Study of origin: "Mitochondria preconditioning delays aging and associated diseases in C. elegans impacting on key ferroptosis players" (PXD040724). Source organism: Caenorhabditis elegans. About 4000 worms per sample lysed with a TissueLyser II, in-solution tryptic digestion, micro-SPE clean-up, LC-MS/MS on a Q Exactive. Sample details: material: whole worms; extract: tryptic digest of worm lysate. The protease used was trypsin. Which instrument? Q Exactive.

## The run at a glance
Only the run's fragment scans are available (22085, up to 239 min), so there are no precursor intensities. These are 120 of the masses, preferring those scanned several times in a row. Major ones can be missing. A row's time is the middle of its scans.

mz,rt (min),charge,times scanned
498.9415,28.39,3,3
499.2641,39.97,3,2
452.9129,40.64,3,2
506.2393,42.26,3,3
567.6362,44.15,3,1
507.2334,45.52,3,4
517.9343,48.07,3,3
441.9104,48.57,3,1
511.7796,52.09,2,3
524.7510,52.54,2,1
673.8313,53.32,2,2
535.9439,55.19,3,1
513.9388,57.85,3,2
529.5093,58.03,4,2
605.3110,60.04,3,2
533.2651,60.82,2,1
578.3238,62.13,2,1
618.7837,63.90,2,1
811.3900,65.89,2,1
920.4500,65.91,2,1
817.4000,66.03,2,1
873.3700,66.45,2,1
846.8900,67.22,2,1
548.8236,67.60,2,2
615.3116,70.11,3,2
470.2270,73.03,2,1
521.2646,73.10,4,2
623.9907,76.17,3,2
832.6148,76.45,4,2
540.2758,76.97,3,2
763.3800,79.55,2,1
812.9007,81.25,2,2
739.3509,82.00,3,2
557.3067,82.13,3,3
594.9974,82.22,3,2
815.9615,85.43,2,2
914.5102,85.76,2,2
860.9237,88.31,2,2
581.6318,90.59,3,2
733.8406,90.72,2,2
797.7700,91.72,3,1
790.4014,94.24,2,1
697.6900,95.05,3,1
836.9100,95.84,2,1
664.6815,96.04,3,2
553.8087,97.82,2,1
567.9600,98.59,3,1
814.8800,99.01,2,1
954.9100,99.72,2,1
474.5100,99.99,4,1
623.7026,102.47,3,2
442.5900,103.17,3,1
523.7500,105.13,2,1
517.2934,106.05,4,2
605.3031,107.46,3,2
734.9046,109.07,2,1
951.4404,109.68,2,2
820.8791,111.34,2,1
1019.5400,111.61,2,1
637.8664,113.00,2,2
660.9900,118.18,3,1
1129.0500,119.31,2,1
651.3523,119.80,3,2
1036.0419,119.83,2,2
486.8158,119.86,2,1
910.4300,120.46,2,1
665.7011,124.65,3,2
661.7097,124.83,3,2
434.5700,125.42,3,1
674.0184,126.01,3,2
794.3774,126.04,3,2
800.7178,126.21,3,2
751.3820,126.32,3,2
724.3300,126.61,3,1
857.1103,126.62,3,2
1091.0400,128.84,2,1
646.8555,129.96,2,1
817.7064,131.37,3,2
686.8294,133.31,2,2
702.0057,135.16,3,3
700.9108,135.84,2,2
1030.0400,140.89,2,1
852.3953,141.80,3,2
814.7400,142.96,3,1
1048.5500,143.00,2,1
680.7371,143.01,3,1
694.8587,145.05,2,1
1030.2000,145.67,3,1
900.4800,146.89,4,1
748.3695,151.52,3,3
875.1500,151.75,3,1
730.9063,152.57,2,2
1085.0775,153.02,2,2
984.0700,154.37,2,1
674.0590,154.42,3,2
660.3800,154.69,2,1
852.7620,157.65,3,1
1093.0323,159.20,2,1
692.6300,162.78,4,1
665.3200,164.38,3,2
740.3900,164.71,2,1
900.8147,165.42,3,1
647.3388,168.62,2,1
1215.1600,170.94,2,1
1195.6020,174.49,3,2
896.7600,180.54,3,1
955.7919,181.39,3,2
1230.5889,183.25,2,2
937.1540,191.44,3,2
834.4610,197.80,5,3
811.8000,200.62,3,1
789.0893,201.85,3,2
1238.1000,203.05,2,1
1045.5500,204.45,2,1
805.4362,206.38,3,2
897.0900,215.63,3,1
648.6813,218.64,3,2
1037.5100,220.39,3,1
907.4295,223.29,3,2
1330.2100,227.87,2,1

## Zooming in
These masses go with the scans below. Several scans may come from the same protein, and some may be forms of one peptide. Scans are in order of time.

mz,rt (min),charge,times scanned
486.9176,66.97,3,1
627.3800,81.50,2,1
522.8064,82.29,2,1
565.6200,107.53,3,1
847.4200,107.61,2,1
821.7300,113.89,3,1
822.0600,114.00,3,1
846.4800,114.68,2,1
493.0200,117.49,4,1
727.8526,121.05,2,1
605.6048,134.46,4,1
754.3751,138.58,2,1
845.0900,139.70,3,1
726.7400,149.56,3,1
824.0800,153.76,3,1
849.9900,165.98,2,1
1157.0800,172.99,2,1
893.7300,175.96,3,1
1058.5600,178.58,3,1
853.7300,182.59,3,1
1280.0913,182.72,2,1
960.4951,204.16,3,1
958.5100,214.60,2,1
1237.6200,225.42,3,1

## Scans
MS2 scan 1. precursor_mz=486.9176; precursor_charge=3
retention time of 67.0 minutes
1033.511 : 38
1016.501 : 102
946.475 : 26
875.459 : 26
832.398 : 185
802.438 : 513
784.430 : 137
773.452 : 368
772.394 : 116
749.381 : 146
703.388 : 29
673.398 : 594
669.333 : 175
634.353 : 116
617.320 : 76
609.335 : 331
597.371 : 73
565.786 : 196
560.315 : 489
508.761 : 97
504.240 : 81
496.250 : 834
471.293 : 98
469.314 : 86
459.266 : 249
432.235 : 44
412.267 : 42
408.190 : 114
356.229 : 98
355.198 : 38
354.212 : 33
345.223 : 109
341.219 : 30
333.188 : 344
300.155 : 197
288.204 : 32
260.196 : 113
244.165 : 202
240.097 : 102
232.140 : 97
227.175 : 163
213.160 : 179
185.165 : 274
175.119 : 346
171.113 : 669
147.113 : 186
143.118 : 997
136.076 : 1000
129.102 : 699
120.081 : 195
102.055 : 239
Proposed sequence: EQGKPFYLYTGR
Assignment confidence: confident, 99%
What each peak is: {"102.06": "a1", "120.08": "imm. F", "136.08": "imm. Y", "175.12": "y1", "232.14": "y2", "240.10": "b2-H2O", "333.19": "y3", "408.19": "int PFY", "496.25": "y4", "508.76": "y8++", "609.34": "y5", "669.33": "b6-H2O", "772.39": "y6", "832.40": "b7-H2O"}
Another precursor seems to contribute: GLELTNGLR, 2+, precursor 486.78. Ions: b2 171.11, y2 288.20, b3 300.16, y3 345.22, y4 459.27, y5 560.32, y6 673.40, y7 802.44

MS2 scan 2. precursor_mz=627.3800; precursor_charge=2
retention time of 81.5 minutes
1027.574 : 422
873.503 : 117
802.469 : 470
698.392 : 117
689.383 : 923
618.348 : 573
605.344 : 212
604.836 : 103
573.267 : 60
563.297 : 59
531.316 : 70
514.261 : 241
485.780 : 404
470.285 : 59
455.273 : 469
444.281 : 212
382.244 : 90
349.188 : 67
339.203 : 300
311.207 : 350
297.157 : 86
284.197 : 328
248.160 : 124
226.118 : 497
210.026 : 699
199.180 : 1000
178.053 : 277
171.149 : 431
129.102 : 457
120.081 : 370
Proposed sequence: LLGPALASSPVTK
Assignment confidence: confident, 99%
What each peak is: {"129.10": "y1-H2O", "199.18": "a2", "226.12": "int GPA", "248.16": "y2", "284.20": "b3", "339.20": "int LGPA", "444.28": "y4", "485.78": "y10++", "531.32": "y5", "618.35": "y6", "689.38": "y7", "802.47": "y8", "873.50": "y9", "1027.57": "y11"}

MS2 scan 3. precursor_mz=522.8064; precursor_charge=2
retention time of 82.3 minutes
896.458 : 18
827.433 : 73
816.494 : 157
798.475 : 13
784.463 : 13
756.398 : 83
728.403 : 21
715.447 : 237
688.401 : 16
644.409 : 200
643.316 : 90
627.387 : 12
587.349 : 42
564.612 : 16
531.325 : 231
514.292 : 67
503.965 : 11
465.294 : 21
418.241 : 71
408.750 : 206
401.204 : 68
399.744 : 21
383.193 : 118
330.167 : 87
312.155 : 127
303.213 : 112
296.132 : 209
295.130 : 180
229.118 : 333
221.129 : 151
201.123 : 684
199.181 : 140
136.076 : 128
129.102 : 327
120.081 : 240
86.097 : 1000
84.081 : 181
Proposed sequence: DLTAILDRK
Assignment confidence: confident, 99%
What each peak is: {"84.08": "imm. K-NH3", "86.10": "imm. L/I", "129.10": "y1-H2O", "201.12": "a2", "229.12": "b2", "303.21": "y2", "312.16": "b3-H2O", "330.17": "b3", "383.19": "b4-H2O", "399.74": "y7-H2O++", "401.20": "b4", "408.75": "y7++", "418.24": "y3", "465.29": "y8++", "514.29": "b5", "531.33": "y4", "627.39": "y5-NH3", "644.41": "y5", "715.45": "y6", "816.49": "y7"}

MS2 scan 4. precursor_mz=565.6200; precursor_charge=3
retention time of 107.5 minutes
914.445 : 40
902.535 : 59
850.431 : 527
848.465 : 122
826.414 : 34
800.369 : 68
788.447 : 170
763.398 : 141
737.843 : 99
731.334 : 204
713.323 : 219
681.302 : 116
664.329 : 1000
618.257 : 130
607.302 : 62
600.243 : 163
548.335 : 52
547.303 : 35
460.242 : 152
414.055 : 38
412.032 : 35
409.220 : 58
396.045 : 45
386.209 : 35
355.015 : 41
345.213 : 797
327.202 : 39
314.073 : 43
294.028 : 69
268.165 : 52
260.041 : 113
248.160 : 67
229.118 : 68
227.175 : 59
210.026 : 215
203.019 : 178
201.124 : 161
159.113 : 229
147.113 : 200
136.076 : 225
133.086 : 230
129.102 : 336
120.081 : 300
Proposed sequence: ENMKDIISVGFDPTK via the M+1 peak
Assignment confidence: confident, 99%
What each peak is: {"120.08": "imm. F", "129.10": "y1-H2O", "147.11": "y1", "201.12": "int IS", "227.18": "int II", "229.12": "int DI", "248.16": "y2", "327.20": "y3-H2O", "345.21": "y3", "460.24": "y4", "600.24": "b5-H2O", "607.30": "y5", "618.26": "b5", "664.33": "y6", "713.32": "b6-H2O", "731.33": "b6", "763.40": "y7", "826.41": "b7-H2O", "850.43": "y8"}

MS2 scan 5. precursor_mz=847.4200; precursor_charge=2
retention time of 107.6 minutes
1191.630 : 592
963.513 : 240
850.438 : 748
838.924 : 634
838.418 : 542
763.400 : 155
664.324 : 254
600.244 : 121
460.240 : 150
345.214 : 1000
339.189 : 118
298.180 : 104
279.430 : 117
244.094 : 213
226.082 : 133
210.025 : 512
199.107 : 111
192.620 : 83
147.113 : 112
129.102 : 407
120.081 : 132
Proposed sequence: ENMKDIISVGFDPTK
Assignment confidence: fairly confident, 90%
What each peak is: {"120.08": "imm. F", "129.10": "y1-H2O", "147.11": "y1", "199.11": "int PT", "226.08": "b2-H2O", "244.09": "b2", "345.21": "y3", "460.24": "y4", "600.24": "b5-H2O", "664.32": "y6", "763.40": "y7", "838.42": "parent-H2O++", "838.92": "parent-NH3++", "850.44": "y8", "963.51": "y9", "1191.63": "y11"}

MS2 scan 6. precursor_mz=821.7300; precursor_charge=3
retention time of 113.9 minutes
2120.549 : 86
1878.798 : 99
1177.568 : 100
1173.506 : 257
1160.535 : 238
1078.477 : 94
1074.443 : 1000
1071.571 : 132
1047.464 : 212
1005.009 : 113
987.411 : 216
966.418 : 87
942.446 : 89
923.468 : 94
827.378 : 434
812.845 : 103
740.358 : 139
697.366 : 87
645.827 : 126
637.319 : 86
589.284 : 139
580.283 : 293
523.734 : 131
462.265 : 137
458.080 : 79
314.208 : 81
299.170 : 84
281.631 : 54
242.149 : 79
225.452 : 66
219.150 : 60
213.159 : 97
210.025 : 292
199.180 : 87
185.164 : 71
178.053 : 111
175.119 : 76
Proposed sequence: QVAWHPTEDLLVSC[Carbamidomethyl]SYDSSIR
Assignment confidence: fairly confident, 90%
What each peak is: {"175.12": "y1", "185.16": "int LV-CO", "213.16": "int LV", "299.17": "b3", "462.27": "y4", "523.73": "b9-H2O++", "580.28": "b10-H2O++", "589.28": "b10++", "637.32": "b11-NH3++", "645.83": "b11++", "740.36": "y6", "827.38": "y7", "987.41": "y8", "1047.46": "b9-NH3", "1074.44": "y9", "1160.54": "b10-NH3", "1173.51": "y10", "1177.57": "b10"}

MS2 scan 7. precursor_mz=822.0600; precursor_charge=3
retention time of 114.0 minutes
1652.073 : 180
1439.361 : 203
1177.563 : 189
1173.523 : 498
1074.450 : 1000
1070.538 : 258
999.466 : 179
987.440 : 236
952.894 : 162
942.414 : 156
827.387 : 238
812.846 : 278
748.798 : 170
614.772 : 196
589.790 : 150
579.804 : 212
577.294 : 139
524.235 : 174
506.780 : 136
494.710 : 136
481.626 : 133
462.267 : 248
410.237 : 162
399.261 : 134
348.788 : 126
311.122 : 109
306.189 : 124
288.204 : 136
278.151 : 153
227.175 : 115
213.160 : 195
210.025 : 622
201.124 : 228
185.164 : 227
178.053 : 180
Proposed sequence: QVAWHPTEDLLVSC[Carbamidomethyl]SYDSSIR via the M+1 peak
Assignment confidence: fairly confident, 90%
What each peak is: {"288.20": "y2", "462.27": "y4", "524.24": "b9-NH3++", "577.29": "y5", "827.39": "y7", "1074.45": "y9", "1173.52": "y10", "1177.56": "b10"}

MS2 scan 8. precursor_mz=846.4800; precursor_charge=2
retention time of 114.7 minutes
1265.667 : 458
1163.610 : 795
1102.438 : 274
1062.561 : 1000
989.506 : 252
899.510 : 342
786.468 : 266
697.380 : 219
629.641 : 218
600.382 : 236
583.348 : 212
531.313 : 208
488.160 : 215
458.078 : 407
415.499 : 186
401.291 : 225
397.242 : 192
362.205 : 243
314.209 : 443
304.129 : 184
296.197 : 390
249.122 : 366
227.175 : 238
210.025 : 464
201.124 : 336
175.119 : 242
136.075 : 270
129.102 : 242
Proposed sequence: ISILTTYNGQAQLIR via the M+1 peak
Assignment confidence: confident, 99%
What each peak is: {"136.08": "imm. Y", "175.12": "y1", "201.12": "b2", "227.18": "int IL", "296.20": "b3-H2O", "314.21": "b3", "401.29": "y3", "583.35": "y5-NH3", "600.38": "y5", "899.51": "y8", "1062.56": "y9", "1163.61": "y10"}

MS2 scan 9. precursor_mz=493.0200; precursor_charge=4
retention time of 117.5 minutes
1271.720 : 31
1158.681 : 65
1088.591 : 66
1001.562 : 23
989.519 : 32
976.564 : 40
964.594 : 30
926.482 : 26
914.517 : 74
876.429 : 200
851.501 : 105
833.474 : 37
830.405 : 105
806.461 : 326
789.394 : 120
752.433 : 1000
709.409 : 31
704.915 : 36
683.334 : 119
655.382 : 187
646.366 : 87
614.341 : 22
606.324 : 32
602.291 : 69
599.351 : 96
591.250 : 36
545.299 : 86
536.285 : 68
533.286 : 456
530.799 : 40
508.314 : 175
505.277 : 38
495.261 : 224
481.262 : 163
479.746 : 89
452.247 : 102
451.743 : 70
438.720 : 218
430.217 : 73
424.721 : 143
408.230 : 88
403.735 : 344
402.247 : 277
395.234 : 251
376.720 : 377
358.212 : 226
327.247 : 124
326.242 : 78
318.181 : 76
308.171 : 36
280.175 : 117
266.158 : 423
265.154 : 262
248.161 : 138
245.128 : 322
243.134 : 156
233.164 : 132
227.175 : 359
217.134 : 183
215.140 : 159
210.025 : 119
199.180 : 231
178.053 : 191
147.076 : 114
Proposed sequence: GASSGSLHLGHLVPFIFTK via the M+1 peak
Assignment confidence: confident, 99%
What each peak is: {"248.16": "y2", "308.17": "int HLG", "358.21": "int PFI", "376.72": "y6++", "395.23": "y3", "408.23": "int FIF", "508.31": "y4", "655.38": "y5", "704.92": "y12++", "752.43": "y6", "833.47": "y15++", "851.50": "y7", "964.59": "y8", "1158.68": "y10"}

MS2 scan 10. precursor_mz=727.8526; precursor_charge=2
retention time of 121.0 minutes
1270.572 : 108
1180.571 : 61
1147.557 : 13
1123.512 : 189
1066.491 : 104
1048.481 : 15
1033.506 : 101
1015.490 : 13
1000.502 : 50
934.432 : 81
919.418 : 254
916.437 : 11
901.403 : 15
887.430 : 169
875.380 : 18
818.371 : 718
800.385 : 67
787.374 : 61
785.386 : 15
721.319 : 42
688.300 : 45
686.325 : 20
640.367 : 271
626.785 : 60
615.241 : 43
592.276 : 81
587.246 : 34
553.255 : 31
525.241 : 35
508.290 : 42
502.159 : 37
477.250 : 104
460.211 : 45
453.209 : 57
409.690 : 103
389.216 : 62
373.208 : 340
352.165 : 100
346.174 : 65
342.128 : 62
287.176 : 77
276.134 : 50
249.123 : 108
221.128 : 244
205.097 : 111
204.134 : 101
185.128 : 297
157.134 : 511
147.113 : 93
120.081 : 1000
Proposed sequence: AIFGFTPEDC[Carbamidomethyl]LGK
Assignment confidence: confident, 99%
What each peak is: {"120.08": "imm. F", "147.11": "y1", "157.13": "a2", "185.13": "b2", "204.13": "y2", "205.10": "int FG", "221.13": "int FT-CO", "249.12": "int FT", "342.13": "int PED", "346.17": "int FTP", "352.17": "int FGF", "389.22": "b4", "409.69": "y7++", "460.21": "y8++", "477.25": "y4", "502.16": "int PEDC[Carbamidomethyl]", "553.26": "y10-H2O++", "592.28": "y5", "615.24": "int PEDC[Carbamidomethyl]L", "626.79": "y11-H2O++", "721.32": "y6", "818.37": "y7", "901.40": "y8-H2O", "919.42": "y8", "1048.48": "y9-H2O", "1066.49": "y9", "1123.51": "y10", "1270.57": "y11"}

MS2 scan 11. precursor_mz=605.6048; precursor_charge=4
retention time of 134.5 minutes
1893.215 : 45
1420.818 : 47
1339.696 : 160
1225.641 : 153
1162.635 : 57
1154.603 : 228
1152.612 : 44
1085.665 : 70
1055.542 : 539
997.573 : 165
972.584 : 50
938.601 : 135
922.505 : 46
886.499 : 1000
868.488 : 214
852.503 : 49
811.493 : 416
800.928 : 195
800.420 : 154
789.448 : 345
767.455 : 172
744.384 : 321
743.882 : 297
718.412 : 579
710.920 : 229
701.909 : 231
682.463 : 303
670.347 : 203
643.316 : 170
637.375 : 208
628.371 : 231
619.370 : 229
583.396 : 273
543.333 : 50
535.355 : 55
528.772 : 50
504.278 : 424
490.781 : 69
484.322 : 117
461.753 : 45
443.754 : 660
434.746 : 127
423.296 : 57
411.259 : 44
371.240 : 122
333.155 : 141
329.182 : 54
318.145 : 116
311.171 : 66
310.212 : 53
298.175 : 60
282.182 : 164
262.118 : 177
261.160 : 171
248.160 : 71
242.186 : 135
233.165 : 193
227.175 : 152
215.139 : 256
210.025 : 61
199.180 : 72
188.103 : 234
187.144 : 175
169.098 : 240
Proposed sequence: LKASKPSLIFSTFLPALTGAQTK
Assignment confidence: fairly confident, 90%
What each peak is: {"169.10": "int PA", "187.14": "int LT-CO", "199.18": "int LI-CO", "215.14": "int LT", "227.18": "int LI", "233.17": "int IF-CO", "242.19": "b2", "248.16": "y2", "261.16": "int IF", "282.18": "int LPA", "298.18": "int PSL", "411.26": "int PSLI", "434.75": "y9-H2O++", "443.75": "y9++", "504.28": "y5", "543.33": "b10++", "628.37": "b12-H2O++", "637.38": "b12++", "701.91": "b13-H2O++", "710.92": "b13++", "718.41": "y7", "767.46": "b14++", "789.45": "y8", "868.49": "y9-H2O", "886.50": "y9", "938.60": "b9", "1085.67": "b10", "1420.82": "b13"}
Another precursor seems to contribute: NTLFNAVDEFEFIKK, 3+, precursor 605.65. Ions: b3 329.18, y8 1055.54, y9 1154.60, y10 1225.64, y11 1339.70

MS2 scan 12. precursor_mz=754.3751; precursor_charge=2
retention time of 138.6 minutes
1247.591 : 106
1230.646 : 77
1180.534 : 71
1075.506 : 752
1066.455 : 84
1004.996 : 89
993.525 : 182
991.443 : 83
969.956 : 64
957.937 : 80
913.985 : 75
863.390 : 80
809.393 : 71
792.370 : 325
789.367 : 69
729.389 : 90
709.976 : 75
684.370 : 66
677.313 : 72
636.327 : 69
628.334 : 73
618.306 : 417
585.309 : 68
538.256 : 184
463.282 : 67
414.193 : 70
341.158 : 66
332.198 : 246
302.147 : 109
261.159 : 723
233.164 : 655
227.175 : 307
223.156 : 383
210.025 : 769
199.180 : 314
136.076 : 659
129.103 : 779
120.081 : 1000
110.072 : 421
Proposed sequence: LFATPWSSPGWMK
Assignment confidence: fairly confident, 90%
What each peak is: {"120.08": "imm. F", "129.10": "y1-H2O", "233.16": "a2", "261.16": "b2", "332.20": "b3", "341.16": "int PGW", "538.26": "y9++", "618.31": "y5", "792.37": "y7", "1075.51": "y9", "1247.59": "y11"}

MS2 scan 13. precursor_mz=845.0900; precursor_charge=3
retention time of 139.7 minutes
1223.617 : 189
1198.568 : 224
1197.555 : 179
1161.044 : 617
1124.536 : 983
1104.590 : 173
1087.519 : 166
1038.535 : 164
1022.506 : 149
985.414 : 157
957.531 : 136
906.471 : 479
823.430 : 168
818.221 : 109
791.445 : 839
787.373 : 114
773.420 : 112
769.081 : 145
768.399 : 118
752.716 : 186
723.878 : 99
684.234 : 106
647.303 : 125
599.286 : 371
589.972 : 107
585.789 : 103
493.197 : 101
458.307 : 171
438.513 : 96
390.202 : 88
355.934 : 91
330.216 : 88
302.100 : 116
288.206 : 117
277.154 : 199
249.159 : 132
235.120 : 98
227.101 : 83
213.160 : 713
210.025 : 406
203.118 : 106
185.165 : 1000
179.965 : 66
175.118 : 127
Proposed sequence: VIFGQDAGHSGQLVSMDGFEAVIR
Assignment confidence: fairly confident, 90%
What each peak is: {"175.12": "y1", "185.17": "a2", "213.16": "b2", "288.21": "y2", "458.31": "y4", "599.29": "b12++", "647.30": "b13-NH3++", "723.88": "y13-H2O++", "773.42": "y7-H2O", "791.45": "y7", "906.47": "y8", "1087.52": "y21++", "1124.54": "y10", "1161.04": "y22++", "1197.56": "b12", "1198.57": "b12 M+1", "1223.62": "y11"}

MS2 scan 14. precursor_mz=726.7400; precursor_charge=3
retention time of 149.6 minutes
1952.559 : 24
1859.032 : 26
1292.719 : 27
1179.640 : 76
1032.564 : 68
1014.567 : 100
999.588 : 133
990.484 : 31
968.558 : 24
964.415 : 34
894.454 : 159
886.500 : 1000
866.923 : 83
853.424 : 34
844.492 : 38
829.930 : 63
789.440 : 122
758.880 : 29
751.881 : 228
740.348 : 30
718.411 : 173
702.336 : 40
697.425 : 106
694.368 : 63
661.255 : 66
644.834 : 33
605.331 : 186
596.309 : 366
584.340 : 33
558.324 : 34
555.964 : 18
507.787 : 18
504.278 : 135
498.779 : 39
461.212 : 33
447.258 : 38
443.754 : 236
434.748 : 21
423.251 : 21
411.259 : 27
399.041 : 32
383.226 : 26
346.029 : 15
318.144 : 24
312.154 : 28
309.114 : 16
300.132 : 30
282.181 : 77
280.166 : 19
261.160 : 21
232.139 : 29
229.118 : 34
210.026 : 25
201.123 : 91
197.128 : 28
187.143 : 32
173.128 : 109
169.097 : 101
Compared with scan 11, the neutral mass is about 241.19 Da lighter. Shared peaks include that scan's y5, y7, y8, y9 and y9++. Shifted by that mass: that scan's b9 to 697.43 (b7 here), b10 to 844.49 (b8 here), b13 to 1179.64 (b11 here).
Proposed sequence: ASKPSLIFSTFLPALTGAQTK
Assignment confidence: confident, 99%
What each peak is: {"169.10": "int PA", "173.13": "int SL-CO", "201.12": "int SL", "261.16": "int IF", "282.18": "int LPA", "383.23": "int PALT", "411.26": "int PSLI", "434.75": "y9-H2O++", "443.75": "y9++", "447.26": "y4", "504.28": "y5", "507.79": "b10-H2O++", "584.34": "b6", "605.33": "y6", "697.43": "b7", "718.41": "y7", "789.44": "y8", "844.49": "b8", "886.50": "y9", "999.59": "y10", "1014.57": "b10-H2O", "1032.56": "b10", "1179.64": "b11", "1292.72": "b12"}

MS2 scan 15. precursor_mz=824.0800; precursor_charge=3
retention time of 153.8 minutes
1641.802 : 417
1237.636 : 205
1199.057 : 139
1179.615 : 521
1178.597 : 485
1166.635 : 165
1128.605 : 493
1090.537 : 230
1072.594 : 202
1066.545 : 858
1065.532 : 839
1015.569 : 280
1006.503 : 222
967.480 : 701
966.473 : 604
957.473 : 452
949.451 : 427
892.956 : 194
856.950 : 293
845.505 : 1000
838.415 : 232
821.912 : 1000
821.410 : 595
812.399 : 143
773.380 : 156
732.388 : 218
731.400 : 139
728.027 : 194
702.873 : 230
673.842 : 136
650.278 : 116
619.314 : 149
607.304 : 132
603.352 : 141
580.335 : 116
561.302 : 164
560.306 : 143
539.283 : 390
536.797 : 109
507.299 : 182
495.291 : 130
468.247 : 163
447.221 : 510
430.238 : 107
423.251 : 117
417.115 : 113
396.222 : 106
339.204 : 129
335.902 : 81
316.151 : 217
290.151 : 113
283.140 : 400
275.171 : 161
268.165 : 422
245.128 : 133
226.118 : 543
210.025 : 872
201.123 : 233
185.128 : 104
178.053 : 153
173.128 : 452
Proposed sequence: AAFPAVEAAPC[Carbamidomethyl]FASSFPQIFGKR via the M+1 peak
Assignment confidence: fairly confident, 90%
What each peak is: {"290.15": "b3", "423.25": "y7++", "507.30": "y4", "603.35": "y5-NH3", "812.40": "y14-H2O++", "821.41": "y14++", "821.91": "y14++ M+1", "845.51": "y7", "856.95": "y15++", "1006.50": "y18++", "1090.54": "y20++", "1166.64": "y10", "1641.80": "y14"}

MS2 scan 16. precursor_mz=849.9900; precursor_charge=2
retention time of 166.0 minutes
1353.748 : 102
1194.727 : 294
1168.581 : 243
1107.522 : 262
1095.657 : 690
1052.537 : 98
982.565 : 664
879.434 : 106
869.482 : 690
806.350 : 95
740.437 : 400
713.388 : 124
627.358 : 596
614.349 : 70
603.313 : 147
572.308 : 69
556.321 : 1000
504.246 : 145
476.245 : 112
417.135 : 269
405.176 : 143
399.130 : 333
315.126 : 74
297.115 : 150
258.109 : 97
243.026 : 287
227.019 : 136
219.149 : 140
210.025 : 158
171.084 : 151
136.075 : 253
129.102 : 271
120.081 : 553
Proposed sequence: no confident match

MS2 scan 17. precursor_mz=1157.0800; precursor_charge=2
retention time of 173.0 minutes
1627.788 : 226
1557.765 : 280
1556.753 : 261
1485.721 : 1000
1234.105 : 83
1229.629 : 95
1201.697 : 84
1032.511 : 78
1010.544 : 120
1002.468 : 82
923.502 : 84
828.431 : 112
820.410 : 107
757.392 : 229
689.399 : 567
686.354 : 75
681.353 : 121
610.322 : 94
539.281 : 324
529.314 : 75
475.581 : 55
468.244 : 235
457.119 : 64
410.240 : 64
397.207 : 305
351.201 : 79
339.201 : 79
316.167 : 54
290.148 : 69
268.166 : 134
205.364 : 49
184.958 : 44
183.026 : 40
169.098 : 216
Proposed sequence: AAFPAVEAAPC[Carbamidomethyl]FASSFPQIFGK
Assignment confidence: fairly confident, 90%
What each peak is: {"169.10": "int PA", "268.17": "int PAV", "290.15": "b3", "316.17": "int AFP", "339.20": "int PQI", "351.20": "y3", "397.21": "int PAVE", "468.24": "int PAVEA", "539.28": "int PAVEAA", "686.35": "b7", "689.40": "y6", "757.39": "b8", "828.43": "b9", "923.50": "y8", "1010.54": "y9", "1485.72": "y13", "1556.75": "y14", "1557.77": "y14 M+1", "1627.79": "y15"}

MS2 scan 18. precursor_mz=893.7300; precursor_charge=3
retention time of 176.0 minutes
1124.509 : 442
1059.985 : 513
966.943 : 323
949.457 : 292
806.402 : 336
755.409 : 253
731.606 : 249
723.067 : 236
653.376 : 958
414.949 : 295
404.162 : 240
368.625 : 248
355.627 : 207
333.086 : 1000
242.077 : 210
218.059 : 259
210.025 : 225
Proposed sequence: GC[Carbamidomethyl]DVEGMLDQDGHLLEEFTAWEK
Assignment confidence: tentative, 60%
What each peak is: {"218.06": "b2", "333.09": "b3", "1059.99": "y18++", "1124.51": "y19++"}

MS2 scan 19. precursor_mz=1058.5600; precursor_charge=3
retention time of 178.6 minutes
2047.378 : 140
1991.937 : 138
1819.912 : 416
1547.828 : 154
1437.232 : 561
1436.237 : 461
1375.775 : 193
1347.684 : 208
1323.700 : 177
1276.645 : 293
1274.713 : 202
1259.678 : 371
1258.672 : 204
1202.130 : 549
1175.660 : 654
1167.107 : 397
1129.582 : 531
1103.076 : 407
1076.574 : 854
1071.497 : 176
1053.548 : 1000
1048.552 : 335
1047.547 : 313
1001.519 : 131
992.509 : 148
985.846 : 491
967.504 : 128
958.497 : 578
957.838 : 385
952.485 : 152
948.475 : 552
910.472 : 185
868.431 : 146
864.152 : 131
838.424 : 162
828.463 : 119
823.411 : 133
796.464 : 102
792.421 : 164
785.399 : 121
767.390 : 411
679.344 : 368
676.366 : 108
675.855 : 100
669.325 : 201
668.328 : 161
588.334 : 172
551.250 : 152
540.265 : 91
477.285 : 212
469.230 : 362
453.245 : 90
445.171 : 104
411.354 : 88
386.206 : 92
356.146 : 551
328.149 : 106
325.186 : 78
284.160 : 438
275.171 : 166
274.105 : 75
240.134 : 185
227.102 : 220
Proposed sequence: unidentified

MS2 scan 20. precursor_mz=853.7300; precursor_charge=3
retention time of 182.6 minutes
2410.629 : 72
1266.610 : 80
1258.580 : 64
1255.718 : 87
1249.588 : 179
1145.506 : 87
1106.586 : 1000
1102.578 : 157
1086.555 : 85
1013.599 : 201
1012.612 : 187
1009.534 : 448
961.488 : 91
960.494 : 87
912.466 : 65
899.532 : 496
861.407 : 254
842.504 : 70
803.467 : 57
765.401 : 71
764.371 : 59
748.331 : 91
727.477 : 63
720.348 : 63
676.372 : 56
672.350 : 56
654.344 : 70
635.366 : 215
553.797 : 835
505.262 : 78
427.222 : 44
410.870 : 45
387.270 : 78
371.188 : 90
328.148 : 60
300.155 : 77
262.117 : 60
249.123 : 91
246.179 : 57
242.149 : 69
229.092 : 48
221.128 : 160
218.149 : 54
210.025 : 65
Proposed sequence: TFIFNNFDYMC[Carbamidomethyl]PPFYENIVK
Assignment confidence: fairly confident, 90%
What each peak is: {"221.13": "a2", "229.09": "int NN", "246.18": "y2", "249.12": "b2", "262.12": "int FN", "505.26": "y8++", "553.80": "y9++", "720.35": "b6-NH3", "765.40": "y6", "912.47": "y7", "1009.53": "y8", "1106.59": "y9", "1145.51": "b9-NH3", "1249.59": "y10-NH3", "1266.61": "y10"}

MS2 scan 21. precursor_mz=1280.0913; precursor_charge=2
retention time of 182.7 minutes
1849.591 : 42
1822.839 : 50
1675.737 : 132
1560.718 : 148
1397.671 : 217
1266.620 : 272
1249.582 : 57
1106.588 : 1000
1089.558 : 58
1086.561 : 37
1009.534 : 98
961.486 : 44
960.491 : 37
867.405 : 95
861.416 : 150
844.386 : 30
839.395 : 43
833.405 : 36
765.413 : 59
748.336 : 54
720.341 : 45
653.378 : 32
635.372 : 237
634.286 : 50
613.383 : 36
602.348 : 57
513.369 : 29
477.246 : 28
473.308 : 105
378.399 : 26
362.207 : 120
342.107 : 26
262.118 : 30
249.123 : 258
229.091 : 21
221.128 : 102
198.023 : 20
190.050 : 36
Same neutral mass as scan 20, at another charge and at about the same time. Recurring here: that scan's b2, y6, y8, y9 and y10.
Proposed sequence: TFIFNNFDYMC[Carbamidomethyl]PPFYENIVK
Assignment confidence: confident, 99%
What each peak is: {"221.13": "a2", "229.09": "int NN", "249.12": "b2", "262.12": "int FN", "362.21": "b3", "473.31": "y4", "602.35": "y5", "634.29": "int PPFYE", "720.34": "b6-NH3", "765.41": "y6", "867.41": "b7-NH3", "1009.53": "y8", "1089.56": "y9-NH3", "1106.59": "y9", "1249.58": "y10-NH3", "1266.62": "y10", "1560.72": "y12", "1675.74": "y13"}

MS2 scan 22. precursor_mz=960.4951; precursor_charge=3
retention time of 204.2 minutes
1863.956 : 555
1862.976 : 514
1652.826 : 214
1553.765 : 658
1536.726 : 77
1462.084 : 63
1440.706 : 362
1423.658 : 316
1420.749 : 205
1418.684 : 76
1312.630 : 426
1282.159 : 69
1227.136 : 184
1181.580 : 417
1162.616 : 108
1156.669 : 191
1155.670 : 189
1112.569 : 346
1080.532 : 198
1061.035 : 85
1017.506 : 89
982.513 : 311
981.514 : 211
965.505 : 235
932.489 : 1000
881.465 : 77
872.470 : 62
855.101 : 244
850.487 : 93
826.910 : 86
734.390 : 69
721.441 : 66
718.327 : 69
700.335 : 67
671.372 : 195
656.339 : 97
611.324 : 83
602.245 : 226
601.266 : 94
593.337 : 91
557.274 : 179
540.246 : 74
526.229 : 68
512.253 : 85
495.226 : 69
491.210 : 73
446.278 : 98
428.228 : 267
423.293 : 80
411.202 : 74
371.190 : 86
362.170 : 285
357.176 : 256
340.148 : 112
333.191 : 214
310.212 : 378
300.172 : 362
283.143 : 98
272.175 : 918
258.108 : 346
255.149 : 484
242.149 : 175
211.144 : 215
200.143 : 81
Proposed sequence: WLQEVFDVPLVIQMTDDEKFLWK
Assignment confidence: confident, 99%
What each peak is: {"211.14": "int PL", "242.15": "int LQ", "258.11": "int QE", "272.18": "a2", "300.17": "b2", "310.21": "int VPL", "333.19": "y2", "357.18": "int QEV", "362.17": "int VFD", "371.19": "int LQE", "411.20": "b3-NH3", "423.29": "int PLVI", "428.23": "b3", "446.28": "y3", "491.21": "int EVFD", "540.25": "b4-NH3", "557.27": "b4", "593.34": "y4", "656.34": "b5", "721.44": "y5", "826.91": "y13++", "850.49": "y6", "965.51": "y7", "981.51": "y16++", "1017.51": "b8", "1080.53": "y8", "1112.57": "y18++", "1181.58": "y9", "1282.16": "y21-NH3++", "1312.63": "y10", "1423.66": "y11-NH3", "1440.71": "y11", "1536.73": "y12-NH3", "1553.77": "y12", "1652.83": "y13", "1862.98": "y15"}

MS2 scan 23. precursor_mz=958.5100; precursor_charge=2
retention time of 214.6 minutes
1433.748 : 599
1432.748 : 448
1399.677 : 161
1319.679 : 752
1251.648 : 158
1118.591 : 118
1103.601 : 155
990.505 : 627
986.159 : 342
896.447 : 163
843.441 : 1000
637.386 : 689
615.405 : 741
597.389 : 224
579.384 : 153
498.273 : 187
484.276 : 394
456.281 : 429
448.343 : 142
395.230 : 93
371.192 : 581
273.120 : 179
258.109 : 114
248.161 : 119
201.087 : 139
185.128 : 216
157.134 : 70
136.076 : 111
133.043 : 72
Proposed sequence: LAEGIISEIFPFTGFFK
Assignment confidence: confident, 99%
What each peak is: {"157.13": "a2", "185.13": "b2", "201.09": "int AE", "258.11": "int AEG", "371.19": "b4", "456.28": "a5", "484.28": "b5", "498.27": "y4", "843.44": "y7", "990.51": "y8", "1103.60": "y9", "1319.68": "y11", "1432.75": "y12", "1433.75": "y12 M+1"}

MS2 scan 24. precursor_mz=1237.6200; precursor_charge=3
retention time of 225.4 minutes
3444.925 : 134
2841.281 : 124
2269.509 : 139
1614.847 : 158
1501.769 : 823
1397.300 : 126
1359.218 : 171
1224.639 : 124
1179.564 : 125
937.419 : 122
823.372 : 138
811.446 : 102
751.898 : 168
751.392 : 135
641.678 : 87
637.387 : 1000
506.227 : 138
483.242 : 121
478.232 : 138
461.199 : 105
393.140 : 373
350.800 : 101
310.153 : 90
Proposed sequence: YDNIVMEEAAQILEVETFIPLLLQNPQDGHNR via the M+1 peak
Assignment confidence: doubtful, 35%
Lower-ranked matches: YDNIVMEEAAQ[Deamidated]ILEVETFIPLLLQNPQDGHNR, doubtful, 25%
What each peak is (best match): {"393.14": "b3", "483.24": "y4", "506.23": "b4", "751.39": "y13++", "751.90": "y13++ M+1", "823.37": "y7", "937.42": "y8", "1501.77": "y13", "1614.85": "y14"}

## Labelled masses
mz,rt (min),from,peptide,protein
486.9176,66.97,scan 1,EQGKPFYLYTGR,wars-1
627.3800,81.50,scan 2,LLGPALASSPVTK,gba-4
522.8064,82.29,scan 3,DLTAILDRK,wars-1
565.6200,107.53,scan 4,ENMKDIISVGFDPTK via the M+1 peak,wars-1
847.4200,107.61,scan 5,ENMKDIISVGFDPTK,wars-1
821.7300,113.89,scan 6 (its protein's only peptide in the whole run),QVAWHPTEDLLVSC[Carbamidomethyl]SYDSSIR,Y18D10A.9 (rests on one peptide)
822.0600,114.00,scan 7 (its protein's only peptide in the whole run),QVAWHPTEDLLVSC[Carbamidomethyl]SYDSSIR via the M+1 peak,Y18D10A.9 (rests on one peptide)
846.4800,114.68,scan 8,ISILTTYNGQAQLIR via the M+1 peak,emb-4
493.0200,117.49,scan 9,GASSGSLHLGHLVPFIFTK via the M+1 peak,wars-1
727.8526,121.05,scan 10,AIFGFTPEDC[Carbamidomethyl]LGK,wars-1
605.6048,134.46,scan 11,LKASKPSLIFSTFLPALTGAQTK,wars-1
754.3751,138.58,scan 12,LFATPWSSPGWMK,gba-4
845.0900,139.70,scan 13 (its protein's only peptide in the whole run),VIFGQDAGHSGQLVSMDGFEAVIR,spt-5 (rests on one peptide)
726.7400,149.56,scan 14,ASKPSLIFSTFLPALTGAQTK,wars-1
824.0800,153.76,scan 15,AAFPAVEAAPC[Carbamidomethyl]FASSFPQIFGKR via the M+1 peak,wars-1
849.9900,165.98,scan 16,unknown,-
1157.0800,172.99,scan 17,AAFPAVEAAPC[Carbamidomethyl]FASSFPQIFGK,wars-1
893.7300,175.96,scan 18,GC[Carbamidomethyl]DVEGMLDQDGHLLEEFTAWEK (uncertain),"emb-4, if the peptide is right"
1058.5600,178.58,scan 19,unknown,-
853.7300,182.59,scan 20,TFIFNNFDYMC[Carbamidomethyl]PPFYENIVK,wars-1
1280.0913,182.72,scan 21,TFIFNNFDYMC[Carbamidomethyl]PPFYENIVK,wars-1
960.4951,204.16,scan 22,WLQEVFDVPLVIQMTDDEKFLWK,wars-1
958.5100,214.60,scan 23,LAEGIISEIFPFTGFFK,emb-4
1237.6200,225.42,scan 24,YDNIVMEEAAQILEVETFIPLLLQNPQDGHNR via the M+1 peak (only a guess),"emb-4, if the peptide is right"

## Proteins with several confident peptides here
- Scans 1, 3, 4, 5, 9, 10, 11, 14, 15, 17, 20, 21 and 22: 11 peptides of Tryptophan--tRNA ligase, cytoplasmic (wars-1, G5EDY2). These scans cover residues 91-153, 166-200, 212-247 and 274-296 of its 417 residues.
- Scans 2 and 12: 2 peptides of Putative glucosylceramidase 4 (gba-4, Q9UB00). These scans cover residues 195-207 and 284-296 of its 519 residues.
- Scans 8 and 23: 2 peptides of Intron-binding protein aquarius (emb-4, Q9U1Q7). These scans cover residues 963-979 and 1226-1240 of its 1467 residues. Scans 18 and 24 may belong here too.